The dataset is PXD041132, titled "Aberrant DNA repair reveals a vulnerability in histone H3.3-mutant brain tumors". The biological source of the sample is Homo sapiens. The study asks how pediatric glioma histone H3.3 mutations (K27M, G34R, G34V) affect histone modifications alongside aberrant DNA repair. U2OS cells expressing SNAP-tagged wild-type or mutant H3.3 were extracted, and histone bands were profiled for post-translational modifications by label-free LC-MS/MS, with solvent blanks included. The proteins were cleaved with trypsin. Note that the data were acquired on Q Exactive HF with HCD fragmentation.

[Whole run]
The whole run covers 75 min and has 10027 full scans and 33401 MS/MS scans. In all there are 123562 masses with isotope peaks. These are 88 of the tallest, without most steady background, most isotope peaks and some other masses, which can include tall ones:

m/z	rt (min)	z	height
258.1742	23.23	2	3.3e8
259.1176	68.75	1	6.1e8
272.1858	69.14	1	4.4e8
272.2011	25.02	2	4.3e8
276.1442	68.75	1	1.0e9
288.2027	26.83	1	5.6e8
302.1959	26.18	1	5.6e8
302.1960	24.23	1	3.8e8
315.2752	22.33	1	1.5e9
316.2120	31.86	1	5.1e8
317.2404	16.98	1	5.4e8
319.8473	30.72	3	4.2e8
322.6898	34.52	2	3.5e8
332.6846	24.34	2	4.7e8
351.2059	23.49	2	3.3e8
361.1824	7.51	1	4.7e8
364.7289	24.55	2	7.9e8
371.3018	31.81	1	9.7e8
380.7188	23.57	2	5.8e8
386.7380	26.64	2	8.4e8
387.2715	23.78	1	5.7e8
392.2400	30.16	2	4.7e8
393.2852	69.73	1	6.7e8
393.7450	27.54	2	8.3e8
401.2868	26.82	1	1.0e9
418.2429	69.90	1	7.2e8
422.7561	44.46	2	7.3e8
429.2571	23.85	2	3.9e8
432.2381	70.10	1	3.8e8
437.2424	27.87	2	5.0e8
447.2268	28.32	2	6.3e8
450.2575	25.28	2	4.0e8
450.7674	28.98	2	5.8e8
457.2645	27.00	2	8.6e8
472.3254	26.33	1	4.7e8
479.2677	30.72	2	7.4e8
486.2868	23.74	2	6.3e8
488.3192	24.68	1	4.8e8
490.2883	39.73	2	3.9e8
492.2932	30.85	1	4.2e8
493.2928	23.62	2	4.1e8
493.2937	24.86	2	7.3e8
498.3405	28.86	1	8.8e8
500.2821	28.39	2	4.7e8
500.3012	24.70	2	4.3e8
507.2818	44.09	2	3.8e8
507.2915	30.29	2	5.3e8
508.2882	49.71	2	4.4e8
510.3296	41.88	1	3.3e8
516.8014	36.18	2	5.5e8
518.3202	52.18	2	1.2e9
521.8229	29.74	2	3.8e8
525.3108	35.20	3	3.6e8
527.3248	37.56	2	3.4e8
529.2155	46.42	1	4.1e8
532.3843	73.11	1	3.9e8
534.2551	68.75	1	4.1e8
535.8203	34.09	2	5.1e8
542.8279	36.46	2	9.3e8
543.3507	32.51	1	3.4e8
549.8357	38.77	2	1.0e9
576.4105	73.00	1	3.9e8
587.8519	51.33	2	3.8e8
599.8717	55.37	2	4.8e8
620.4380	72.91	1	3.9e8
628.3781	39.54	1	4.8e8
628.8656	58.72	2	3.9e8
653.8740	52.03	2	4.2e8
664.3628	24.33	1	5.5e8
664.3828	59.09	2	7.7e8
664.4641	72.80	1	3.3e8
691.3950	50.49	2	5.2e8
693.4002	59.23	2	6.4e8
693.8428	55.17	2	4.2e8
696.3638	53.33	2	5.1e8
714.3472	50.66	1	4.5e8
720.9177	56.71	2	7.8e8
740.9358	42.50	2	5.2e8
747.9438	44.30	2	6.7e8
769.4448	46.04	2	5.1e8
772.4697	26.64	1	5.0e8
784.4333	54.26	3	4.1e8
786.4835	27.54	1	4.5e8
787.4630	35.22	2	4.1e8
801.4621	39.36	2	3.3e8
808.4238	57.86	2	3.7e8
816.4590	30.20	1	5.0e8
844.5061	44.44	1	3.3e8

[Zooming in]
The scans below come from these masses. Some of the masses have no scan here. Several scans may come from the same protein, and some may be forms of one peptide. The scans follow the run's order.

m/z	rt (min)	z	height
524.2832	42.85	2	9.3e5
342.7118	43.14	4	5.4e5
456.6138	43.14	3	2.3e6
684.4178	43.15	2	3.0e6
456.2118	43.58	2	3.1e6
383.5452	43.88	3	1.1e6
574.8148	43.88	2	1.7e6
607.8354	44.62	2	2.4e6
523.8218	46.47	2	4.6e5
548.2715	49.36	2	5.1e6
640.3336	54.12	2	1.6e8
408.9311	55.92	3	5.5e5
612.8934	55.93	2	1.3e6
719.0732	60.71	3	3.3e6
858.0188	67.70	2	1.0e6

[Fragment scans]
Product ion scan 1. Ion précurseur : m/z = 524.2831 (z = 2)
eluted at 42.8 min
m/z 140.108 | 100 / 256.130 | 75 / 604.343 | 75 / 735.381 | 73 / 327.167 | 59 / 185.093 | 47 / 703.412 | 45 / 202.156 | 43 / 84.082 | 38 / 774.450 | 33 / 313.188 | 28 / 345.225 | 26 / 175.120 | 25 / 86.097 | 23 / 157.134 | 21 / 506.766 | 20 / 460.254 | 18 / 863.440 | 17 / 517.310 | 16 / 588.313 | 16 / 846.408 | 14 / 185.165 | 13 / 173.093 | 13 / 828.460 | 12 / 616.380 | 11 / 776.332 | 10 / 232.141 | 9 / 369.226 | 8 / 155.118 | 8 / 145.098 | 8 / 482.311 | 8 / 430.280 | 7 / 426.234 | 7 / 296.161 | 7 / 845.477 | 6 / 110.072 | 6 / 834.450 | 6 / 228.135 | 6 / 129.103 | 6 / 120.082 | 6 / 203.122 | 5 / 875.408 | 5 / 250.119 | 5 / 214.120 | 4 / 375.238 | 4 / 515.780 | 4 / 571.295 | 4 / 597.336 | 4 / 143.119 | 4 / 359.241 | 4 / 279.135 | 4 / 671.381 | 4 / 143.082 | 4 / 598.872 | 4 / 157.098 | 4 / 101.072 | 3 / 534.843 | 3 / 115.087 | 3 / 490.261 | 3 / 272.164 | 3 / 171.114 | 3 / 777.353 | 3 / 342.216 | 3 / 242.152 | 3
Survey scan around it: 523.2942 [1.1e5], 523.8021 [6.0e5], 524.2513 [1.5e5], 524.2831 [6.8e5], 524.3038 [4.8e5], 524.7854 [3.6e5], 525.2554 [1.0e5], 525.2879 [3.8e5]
First choice: K(+56.03)QFQDLGR
Probability correct: 0.90
Peaks accounted for: 86.097: L/I immonium, 101.072: Q immonium, 120.082: F immonium, 157.134: a1, 175.120: y1, 232.141: y2, 296.161: b2-NH3, 313.188: b2, 345.225: y3, 460.254: b3, 571.295: b4-NH3, 588.313: b4, 735.381: y6, 846.408: y7-NH3, 863.440: y7

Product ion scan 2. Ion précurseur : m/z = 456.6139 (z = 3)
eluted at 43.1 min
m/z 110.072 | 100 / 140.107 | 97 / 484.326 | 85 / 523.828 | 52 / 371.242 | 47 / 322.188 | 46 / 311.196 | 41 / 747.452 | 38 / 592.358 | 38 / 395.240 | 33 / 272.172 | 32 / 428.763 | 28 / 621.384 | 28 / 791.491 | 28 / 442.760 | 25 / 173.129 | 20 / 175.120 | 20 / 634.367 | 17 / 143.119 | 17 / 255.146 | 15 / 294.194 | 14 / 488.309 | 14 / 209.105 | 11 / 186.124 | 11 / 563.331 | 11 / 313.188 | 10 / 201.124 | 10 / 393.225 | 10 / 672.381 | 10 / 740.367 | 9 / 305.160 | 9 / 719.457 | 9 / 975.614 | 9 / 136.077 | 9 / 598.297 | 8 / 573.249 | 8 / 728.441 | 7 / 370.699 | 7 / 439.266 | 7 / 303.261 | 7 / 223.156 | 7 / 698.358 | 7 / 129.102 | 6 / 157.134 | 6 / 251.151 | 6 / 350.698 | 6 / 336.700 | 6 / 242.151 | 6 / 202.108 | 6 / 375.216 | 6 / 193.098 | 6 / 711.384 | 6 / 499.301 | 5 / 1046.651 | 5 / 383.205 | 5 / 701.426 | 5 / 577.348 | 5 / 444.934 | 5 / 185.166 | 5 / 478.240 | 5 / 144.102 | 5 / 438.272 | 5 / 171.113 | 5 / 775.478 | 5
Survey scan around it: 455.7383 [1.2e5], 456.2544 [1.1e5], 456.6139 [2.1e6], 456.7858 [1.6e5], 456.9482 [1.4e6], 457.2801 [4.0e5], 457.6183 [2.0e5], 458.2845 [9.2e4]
First choice: K(+56.03)HAK(+56.03)GLHIVPR
Probability correct: 0.85
Peaks accounted for: 110.072: H immonium, 143.119: GL-CO internal, 157.134: a1, 171.113: GL internal, 175.120: y1, 186.124: y3^2+, 209.105: HA internal, 223.156: LH-CO internal, 242.151: K(+56.03)G internal, 251.151: LH internal, 255.146: y2-NH3, 272.172: y2, 294.194: a2, 305.160: b2-NH3, 311.196: y5^2+, 313.188: AK(+56.03)G internal, 322.188: b2, 371.242: y3, 375.216: b3-H2O, 393.225: b3, 395.240: y10^3+, 442.760: b7^2+, 484.326: y4, 488.309: y8^2+, 499.301: b8^2+, 523.828: y9^2+, 577.348: b4, 592.358: y10^2+, 621.384: y5, 634.367: b5, 719.457: a6, 747.452: b6, 791.491: y7, 975.614: y8, 1046.651: y9

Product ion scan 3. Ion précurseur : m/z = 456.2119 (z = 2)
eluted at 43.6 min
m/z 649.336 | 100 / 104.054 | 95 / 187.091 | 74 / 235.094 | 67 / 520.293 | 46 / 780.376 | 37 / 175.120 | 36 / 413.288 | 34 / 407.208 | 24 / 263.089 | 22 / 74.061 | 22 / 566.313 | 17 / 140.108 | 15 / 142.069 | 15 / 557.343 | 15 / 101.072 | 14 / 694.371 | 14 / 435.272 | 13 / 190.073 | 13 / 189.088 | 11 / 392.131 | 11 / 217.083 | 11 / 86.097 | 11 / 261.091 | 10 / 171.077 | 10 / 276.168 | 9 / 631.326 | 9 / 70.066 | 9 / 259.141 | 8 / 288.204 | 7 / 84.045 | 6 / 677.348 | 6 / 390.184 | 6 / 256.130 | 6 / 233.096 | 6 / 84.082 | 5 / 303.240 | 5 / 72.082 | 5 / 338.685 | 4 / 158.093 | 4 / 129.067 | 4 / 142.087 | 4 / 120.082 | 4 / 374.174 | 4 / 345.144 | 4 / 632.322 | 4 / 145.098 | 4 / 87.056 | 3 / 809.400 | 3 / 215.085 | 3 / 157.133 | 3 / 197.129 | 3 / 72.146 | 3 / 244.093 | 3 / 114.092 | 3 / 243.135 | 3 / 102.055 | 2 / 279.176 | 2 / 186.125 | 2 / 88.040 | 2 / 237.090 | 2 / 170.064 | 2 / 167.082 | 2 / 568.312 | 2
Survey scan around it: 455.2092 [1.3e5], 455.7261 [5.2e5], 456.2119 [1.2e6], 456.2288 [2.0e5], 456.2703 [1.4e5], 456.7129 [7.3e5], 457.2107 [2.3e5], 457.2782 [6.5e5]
First choice: MMEIMTR
Probability correct: 0.99
Peaks accounted for: 74.061: T immonium, 84.045: E-H2O immonium, 86.097: L/I immonium, 102.055: E immonium, 104.054: M immonium, 158.093: y1-NH3, 175.120: y1, 215.085: MT-H2O internal, 233.096: MT internal, 235.094: a2, 243.135: EI internal, 259.141: y2-NH3, 261.091: ME internal, 263.089: b2, 276.168: y2, 374.174: MEI internal, 390.184: y3-NH3, 392.131: b3, 407.208: y3, 520.293: y4, 631.326: y5-H2O, 649.336: y5, 780.376: y6

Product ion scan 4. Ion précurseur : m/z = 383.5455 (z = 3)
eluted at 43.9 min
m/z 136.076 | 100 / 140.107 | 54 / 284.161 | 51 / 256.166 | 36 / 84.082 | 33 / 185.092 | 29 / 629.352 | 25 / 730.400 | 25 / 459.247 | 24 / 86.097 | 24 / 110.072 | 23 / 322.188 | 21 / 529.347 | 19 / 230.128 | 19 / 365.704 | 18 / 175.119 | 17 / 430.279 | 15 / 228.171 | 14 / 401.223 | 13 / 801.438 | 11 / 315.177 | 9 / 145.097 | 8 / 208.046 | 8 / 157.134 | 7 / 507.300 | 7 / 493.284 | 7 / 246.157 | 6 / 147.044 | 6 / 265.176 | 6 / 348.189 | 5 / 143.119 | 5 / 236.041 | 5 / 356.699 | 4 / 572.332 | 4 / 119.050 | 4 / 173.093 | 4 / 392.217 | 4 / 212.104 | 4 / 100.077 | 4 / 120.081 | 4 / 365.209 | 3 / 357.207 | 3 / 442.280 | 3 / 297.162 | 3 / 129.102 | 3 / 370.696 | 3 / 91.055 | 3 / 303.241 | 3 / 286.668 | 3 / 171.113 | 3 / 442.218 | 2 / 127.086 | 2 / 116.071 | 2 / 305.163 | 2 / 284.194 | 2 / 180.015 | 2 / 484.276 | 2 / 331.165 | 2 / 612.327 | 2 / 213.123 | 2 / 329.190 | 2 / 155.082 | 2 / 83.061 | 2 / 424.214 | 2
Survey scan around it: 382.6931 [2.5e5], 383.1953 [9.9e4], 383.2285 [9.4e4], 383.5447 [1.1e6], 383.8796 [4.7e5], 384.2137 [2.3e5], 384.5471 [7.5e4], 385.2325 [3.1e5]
First choice: YK(+56.03)ATGLHFR
Probability correct: 0.90
Peaks accounted for: 86.097: L/I immonium, 110.072: H immonium, 120.081: F immonium, 136.076: Y immonium, 143.119: GL-CO internal, 145.097: AT-CO internal, 155.082: AT-H2O internal, 171.113: GL internal, 173.093: AT internal, 175.119: y1, 228.171: K(+56.03)A-CO internal, 230.128: y3^2+, 256.166: K(+56.03)A internal, 286.668: y4^2+, 305.163: y2-NH3, 315.177: y5^2+, 322.188: y2, 329.190: y8^3+, 331.165: b2-NH3, 348.189: b2, 356.699: y6-H2O^2+, 365.704: y6^2+, 392.217: y7-H2O^2+, 401.223: y7^2+, 442.218: y3-NH3, 459.247: y3, 484.276: y8-H2O^2+, 493.284: y8^2+, 572.332: y4, 612.327: y5-NH3, 629.352: y5, 730.400: y6, 801.438: y7

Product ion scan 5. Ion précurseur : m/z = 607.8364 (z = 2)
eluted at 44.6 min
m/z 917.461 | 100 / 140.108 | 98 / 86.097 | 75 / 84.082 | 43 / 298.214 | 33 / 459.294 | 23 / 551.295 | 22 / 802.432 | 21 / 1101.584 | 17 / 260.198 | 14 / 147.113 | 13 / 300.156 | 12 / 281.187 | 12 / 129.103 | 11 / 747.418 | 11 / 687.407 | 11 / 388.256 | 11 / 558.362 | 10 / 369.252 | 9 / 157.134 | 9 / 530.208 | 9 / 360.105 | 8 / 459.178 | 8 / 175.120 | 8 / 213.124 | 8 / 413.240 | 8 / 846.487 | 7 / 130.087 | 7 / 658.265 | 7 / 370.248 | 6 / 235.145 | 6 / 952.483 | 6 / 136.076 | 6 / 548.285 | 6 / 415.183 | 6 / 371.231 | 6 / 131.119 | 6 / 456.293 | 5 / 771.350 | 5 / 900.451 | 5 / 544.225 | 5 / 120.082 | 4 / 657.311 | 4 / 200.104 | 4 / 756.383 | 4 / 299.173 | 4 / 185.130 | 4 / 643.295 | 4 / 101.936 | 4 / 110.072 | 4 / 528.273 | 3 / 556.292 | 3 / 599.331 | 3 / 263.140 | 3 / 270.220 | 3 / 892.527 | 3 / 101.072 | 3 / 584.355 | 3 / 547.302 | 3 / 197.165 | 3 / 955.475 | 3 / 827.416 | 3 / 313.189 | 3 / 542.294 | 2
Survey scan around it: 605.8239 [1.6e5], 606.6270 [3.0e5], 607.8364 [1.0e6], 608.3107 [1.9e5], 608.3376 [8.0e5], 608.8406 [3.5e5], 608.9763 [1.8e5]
First choice: LK(+56.03)DDEVAQLK
Probability correct: 0.90
Peaks accounted for: 84.082: K-NH3 immonium, 86.097: L/I immonium, 101.072: Q immonium, 129.103: y1-H2O, 130.087: y1-NH3, 147.113: y1, 200.104: AQ internal, 260.198: y2, 270.220: a2, 281.187: b2-NH3, 298.214: b2, 299.173: VAQ internal, 300.156: K(+56.03)D internal, 313.189: AQL internal, 360.105: DDE internal, 370.248: y3-H2O, 371.231: y3-NH3, 388.256: y3, 413.240: b3, 415.183: K(+56.03)DD internal, 459.294: y4, 528.273: b4, 542.294: y9-H2O^2+, 544.225: K(+56.03)DDE internal, 551.295: y9^2+, 558.362: y5, 657.311: b5, 687.407: y6, 756.383: b6, 802.432: y7, 827.416: b7, 917.461: y8, 955.475: b8, 1101.584: y9

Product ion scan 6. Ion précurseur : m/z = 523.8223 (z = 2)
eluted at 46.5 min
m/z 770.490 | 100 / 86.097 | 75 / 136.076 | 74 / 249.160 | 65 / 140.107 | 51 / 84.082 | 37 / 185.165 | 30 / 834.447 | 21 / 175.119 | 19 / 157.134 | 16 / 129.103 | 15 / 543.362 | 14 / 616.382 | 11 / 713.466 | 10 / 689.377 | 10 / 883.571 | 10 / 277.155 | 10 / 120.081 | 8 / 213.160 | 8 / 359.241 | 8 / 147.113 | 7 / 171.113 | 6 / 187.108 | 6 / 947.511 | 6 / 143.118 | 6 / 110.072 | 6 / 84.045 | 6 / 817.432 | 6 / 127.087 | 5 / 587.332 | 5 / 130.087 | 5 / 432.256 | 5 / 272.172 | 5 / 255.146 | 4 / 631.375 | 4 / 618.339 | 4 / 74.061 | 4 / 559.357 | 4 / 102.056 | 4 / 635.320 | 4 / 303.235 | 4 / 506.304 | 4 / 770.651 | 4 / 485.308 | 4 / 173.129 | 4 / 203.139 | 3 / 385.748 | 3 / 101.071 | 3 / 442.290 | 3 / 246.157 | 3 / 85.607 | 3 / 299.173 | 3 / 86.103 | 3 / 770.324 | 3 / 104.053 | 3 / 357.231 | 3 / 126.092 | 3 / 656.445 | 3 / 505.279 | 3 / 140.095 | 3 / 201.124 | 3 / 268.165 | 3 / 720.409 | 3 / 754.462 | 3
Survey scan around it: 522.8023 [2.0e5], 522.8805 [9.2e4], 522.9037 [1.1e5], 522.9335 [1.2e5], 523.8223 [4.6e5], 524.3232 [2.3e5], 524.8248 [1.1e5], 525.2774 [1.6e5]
First choice: YLGGIK(+56.03)K(+56.03)R
Probability correct: 0.90
Peaks accounted for: 86.097: L/I immonium, 136.076: Y immonium, 143.118: LG-CO internal, 171.113: LG internal, 175.119: y1, 249.160: a2, 277.155: b2, 359.241: y2, 385.748: y6^2+, 442.290: y7^2+, 543.362: y3, 656.445: y4, 713.466: y5, 770.490: y6, 883.571: y7

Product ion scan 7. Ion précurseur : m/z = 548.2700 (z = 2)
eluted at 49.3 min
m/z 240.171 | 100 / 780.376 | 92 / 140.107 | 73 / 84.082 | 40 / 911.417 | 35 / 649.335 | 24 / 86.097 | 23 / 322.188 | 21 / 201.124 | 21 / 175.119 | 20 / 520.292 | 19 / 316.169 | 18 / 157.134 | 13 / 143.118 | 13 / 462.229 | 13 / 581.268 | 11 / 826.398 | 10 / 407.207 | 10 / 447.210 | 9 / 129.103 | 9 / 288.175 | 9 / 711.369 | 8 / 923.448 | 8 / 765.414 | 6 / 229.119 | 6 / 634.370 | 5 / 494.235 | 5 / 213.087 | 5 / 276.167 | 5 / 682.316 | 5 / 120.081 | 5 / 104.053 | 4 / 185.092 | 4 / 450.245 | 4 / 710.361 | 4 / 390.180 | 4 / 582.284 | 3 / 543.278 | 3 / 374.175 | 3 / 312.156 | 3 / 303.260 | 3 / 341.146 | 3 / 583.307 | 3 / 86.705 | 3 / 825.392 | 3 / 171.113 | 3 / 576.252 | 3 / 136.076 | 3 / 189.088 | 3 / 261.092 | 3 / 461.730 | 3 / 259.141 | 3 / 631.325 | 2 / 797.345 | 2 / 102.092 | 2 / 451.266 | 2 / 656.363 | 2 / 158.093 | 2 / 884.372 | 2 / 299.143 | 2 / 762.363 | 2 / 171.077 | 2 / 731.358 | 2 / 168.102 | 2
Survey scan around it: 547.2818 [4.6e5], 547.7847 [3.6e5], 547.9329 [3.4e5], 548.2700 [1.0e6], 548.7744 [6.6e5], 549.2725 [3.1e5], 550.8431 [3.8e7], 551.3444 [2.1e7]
Relative to scan 3, the neutral mass is about 184.12 Da heavier. Recurring here: that scan's y1, y2, y3, y4, y5 and y6. Shifted by that mass: that scan's b2 to 447.210 (b3 here), b3 to 576.252 (b4 here).
First choice: K(+56.03)MMEIMTR
Probability correct: 0.80
Lower-ranked matches: (+56.03)-KMMEIMTR (0.10)
The doubt is over which residue is modified.
Fragments explained for the first candidate: 86.097: L/I immonium, 104.053: M immonium, 157.134: a1, 158.093: y1-NH3, 175.119: y1, 259.141: y2-NH3, 261.092: ME internal, 276.167: y2, 288.175: a2, 299.143: b2-NH3, 316.169: b2, 374.175: MEI internal, 390.180: y3-NH3, 407.207: y3, 447.210: b3, 520.292: y4, 576.252: b4, 631.325: y5-H2O, 649.335: y5, 762.363: y6-H2O, 780.376: y6, 911.417: y7

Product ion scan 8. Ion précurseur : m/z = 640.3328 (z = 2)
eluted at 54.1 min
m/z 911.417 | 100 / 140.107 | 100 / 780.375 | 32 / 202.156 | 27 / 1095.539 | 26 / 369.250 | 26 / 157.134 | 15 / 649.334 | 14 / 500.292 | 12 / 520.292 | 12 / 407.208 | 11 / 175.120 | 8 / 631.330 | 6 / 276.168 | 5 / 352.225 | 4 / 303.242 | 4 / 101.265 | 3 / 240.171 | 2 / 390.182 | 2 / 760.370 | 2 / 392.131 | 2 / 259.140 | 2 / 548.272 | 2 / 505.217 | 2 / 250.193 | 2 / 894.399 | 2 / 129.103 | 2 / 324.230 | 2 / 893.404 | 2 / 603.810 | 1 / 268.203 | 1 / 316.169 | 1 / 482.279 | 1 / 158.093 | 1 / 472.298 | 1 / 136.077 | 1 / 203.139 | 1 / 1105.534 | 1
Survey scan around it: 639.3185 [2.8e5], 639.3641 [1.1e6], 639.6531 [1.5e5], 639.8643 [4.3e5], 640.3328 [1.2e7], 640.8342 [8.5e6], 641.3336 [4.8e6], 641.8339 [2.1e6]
First choice: (+56.03)-KK(+56.03)MMEIMTR
Probability correct: 0.50
Lower-ranked matches: K(+56.03)K(+56.03)MMEIMTR (0.40)
The doubt is over which residue is modified.
Fragments explained for the first candidate: 157.134: a1, 158.093: y1-NH3, 175.120: y1, 259.140: y2-NH3, 276.168: y2, 316.169: b4^2+, 352.225: b2-NH3, 369.250: b2, 390.182: y3-NH3, 392.131: MME internal, 407.208: y3, 472.298: a3, 482.279: b3-H2O, 500.292: b3, 505.217: MMEI internal, 520.292: y4, 548.272: y8^2+, 631.330: b4, 649.334: y5, 760.370: b5, 780.375: y6, 893.404: y7-H2O, 911.417: y7, 1095.539: y8

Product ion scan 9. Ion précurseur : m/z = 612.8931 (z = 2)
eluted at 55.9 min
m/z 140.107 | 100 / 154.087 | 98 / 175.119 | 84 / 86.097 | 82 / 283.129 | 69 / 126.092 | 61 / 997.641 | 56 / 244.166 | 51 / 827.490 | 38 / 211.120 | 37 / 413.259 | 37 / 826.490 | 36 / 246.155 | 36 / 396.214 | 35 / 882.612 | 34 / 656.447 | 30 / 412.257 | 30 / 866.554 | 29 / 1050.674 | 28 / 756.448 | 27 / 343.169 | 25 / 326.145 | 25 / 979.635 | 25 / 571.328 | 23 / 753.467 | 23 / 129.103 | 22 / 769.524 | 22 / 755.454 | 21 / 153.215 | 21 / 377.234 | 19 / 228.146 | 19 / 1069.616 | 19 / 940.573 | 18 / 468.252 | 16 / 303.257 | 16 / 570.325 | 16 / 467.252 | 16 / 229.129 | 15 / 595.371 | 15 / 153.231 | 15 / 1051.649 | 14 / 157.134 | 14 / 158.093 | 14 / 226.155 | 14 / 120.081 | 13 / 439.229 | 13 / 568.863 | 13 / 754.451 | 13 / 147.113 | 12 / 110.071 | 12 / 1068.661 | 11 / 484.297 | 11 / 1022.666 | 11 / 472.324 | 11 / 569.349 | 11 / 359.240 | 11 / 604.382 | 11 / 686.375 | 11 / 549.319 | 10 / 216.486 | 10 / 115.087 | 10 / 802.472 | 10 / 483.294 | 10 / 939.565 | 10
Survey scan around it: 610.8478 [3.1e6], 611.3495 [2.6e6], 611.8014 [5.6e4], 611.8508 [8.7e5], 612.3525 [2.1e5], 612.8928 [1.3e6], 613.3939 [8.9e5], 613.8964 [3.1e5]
First choice: ARDLIK(+56.03)LLAR
Probability correct: 0.90
Peaks accounted for: 86.097: L/I immonium, 158.093: y1-NH3, 175.119: y1, 211.120: b2-NH3, 228.146: b2, 229.129: y2-NH3, 246.155: y2, 326.145: b3-NH3, 343.169: b3, 359.240: y3, 377.234: b6^2+, 439.229: b4-NH3, 472.324: y4, 568.863: y9-NH3^2+, 569.349: b5, 604.382: precursor-NH3^2+, 656.447: y5, 753.467: b6, 769.524: y6, 866.554: b7, 882.612: y7, 979.635: b8, 997.641: y8, 1050.674: b9

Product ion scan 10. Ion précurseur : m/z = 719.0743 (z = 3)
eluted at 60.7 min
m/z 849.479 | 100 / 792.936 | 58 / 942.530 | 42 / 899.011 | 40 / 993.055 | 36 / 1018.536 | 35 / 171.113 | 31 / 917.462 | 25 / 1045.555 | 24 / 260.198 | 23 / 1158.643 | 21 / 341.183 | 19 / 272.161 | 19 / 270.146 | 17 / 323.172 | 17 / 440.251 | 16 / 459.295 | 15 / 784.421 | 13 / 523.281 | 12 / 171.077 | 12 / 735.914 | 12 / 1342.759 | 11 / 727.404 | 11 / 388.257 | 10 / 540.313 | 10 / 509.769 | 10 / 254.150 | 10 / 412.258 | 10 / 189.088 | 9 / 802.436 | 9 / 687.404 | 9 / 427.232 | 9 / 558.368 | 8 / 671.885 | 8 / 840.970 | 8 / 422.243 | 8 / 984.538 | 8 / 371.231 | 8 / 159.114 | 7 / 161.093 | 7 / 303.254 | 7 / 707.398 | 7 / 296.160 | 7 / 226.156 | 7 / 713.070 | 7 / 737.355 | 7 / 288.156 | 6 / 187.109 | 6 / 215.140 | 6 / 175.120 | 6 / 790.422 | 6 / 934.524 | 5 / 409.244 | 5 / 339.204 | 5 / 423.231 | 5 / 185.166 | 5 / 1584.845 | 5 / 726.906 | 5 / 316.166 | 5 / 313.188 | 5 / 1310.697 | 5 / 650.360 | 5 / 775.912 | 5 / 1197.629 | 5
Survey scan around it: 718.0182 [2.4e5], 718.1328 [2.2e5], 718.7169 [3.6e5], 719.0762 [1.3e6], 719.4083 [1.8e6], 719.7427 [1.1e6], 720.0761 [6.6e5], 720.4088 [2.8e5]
Compared with scan 5, the neutral mass is about 940.54 Da heavier. Shared peaks include scan 5's y2, y3, y4, y5, y6, y7 and y8.
First choice: GLTSVINQK(+56.03)LKDDEVAQLK
Probability correct: 0.90
Peaks accounted for: 159.114: SV-CO internal, 161.093: TS-CO internal, 171.077: TS-H2O internal, 171.113: b2, 187.109: SV internal, 189.088: TS internal, 215.140: LT internal, 254.150: b3-H2O, 260.198: y2, 270.146: TSV-H2O internal, 272.161: b3, 288.156: TSV internal, 313.188: QK(+56.03) internal, 341.183: b4-H2O, 371.231: y3-NH3, 388.257: y3, 412.258: VAQL internal, 427.232: NQK(+56.03) internal, 440.251: b5-H2O, 459.295: y4, 523.281: y9^2+, 540.313: INQK(+56.03) internal, 558.368: y5, 671.885: y11^2+, 687.404: y6, 713.070: precursor-H2O^3+, 726.906: y12-H2O^2+, 727.404: y12-NH3^2+, 735.914: y12^2+, 784.421: y7-H2O, 790.422: b14-H2O^2+, 792.936: y13^2+, 802.436: y7, 840.970: y14-NH3^2+, 849.479: y14^2+, 899.011: y15^2+, 917.462: y8, 942.530: y16^2+, 984.538: y17-NH3^2+, 993.055: y17^2+, 1045.555: y9, 1158.643: y10, 1342.759: y11

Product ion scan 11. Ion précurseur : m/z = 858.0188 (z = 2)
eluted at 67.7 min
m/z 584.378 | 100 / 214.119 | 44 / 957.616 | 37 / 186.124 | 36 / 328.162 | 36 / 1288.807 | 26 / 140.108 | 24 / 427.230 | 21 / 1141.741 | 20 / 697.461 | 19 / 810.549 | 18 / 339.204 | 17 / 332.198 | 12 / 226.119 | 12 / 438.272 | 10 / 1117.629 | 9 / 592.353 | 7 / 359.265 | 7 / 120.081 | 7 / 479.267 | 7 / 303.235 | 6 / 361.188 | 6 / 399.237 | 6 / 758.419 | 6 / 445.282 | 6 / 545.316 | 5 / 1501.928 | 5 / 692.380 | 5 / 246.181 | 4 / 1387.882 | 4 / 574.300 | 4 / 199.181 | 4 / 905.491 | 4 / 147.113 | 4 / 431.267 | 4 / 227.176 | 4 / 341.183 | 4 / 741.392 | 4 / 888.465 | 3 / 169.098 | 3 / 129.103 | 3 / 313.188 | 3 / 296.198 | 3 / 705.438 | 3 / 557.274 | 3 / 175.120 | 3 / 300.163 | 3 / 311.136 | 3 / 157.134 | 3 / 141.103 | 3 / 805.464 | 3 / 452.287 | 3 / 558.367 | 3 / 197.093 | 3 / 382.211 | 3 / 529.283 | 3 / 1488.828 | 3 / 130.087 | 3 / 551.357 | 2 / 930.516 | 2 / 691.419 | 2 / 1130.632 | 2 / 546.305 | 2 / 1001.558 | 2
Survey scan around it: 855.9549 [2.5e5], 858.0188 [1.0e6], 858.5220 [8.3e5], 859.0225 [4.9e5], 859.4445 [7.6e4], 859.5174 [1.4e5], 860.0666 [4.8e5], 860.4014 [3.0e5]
First choice: NVNVFK(+56.03)FIIPQIVK
Probability correct: 0.90
Peaks accounted for: 120.081: F immonium, 129.103: y1-H2O, 130.087: y1-NH3, 147.113: y1, 186.124: a2, 197.093: b2-NH3, 199.181: II-CO internal, 214.119: b2, 226.119: PQ internal, 227.176: II internal, 246.181: y2, 300.163: a3, 311.136: b3-NH3, 313.188: VNV internal, 328.162: b3, 332.198: FK(+56.03) internal, 339.204: IPQ internal, 359.265: y3, 361.188: NVF internal, 399.237: a4, 427.230: b4, 431.267: VFK(+56.03) internal, 438.272: PQIV internal, 445.282: K(+56.03)FI internal, 452.287: IIPQ internal, 479.267: FK(+56.03)F internal, 546.305: a5, 557.274: b5-NH3, 558.367: K(+56.03)FII internal, 574.300: b5, 584.378: y5, 592.353: FK(+56.03)FI internal, 697.461: y6, 741.392: b6-NH3, 758.419: b6, 810.549: y7, 888.465: b7-NH3, 905.491: b7, 957.616: y8, 1001.558: b8-NH3, 1141.741: y9, 1288.807: y10, 1387.882: y11, 1501.928: y12

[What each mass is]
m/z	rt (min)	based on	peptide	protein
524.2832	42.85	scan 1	K(+56.03)QFQDLGR	DDX23
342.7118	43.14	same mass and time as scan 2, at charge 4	K(+56.03)HAK(+56.03)GLHIVPR	CHID1
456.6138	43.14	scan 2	K(+56.03)HAK(+56.03)GLHIVPR	CHID1
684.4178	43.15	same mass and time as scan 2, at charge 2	K(+56.03)HAK(+56.03)GLHIVPR	CHID1
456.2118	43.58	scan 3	MMEIMTR	RPS3A
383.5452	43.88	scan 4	YK(+56.03)ATGLHFR	IQGAP1
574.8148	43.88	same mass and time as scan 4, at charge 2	YK(+56.03)ATGLHFR	IQGAP1
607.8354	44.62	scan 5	LK(+56.03)DDEVAQLK	LDHB
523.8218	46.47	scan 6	YLGGIK(+56.03)K(+56.03)R	DDX23
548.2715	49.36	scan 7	K(+56.03)MMEIMTR (site uncertain)	RPS3A
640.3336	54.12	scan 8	(+56.03)-KK(+56.03)MMEIMTR (site uncertain)	RPS3A
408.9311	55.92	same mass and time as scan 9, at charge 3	ARDLIK(+56.03)LLAR	KRR1
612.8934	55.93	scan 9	ARDLIK(+56.03)LLAR	KRR1
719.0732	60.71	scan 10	GLTSVINQK(+56.03)LKDDEVAQLK	LDHB
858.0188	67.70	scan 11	NVNVFK(+56.03)FIIPQIVK	LDHB

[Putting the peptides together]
- Scans 1 and 6: 2 peptides of Probable ATP-dependent RNA helicase DDX23 (DDX23, Q9BUQ8). These scans cover residues 196-203 and 254-261 of its 820 residues.
- Scans 3, 7 and 8: 3 peptides of Small ribosomal subunit protein eS1 (RPS3A, P61247). These scans cover residues 166-174 of its 264 residues.
- Scans 5, 10 and 11: 3 peptides of L-lactate dehydrogenase B chain (LDHB, P07195). These scans cover residues 114-127 and 300-318 of its 334 residues.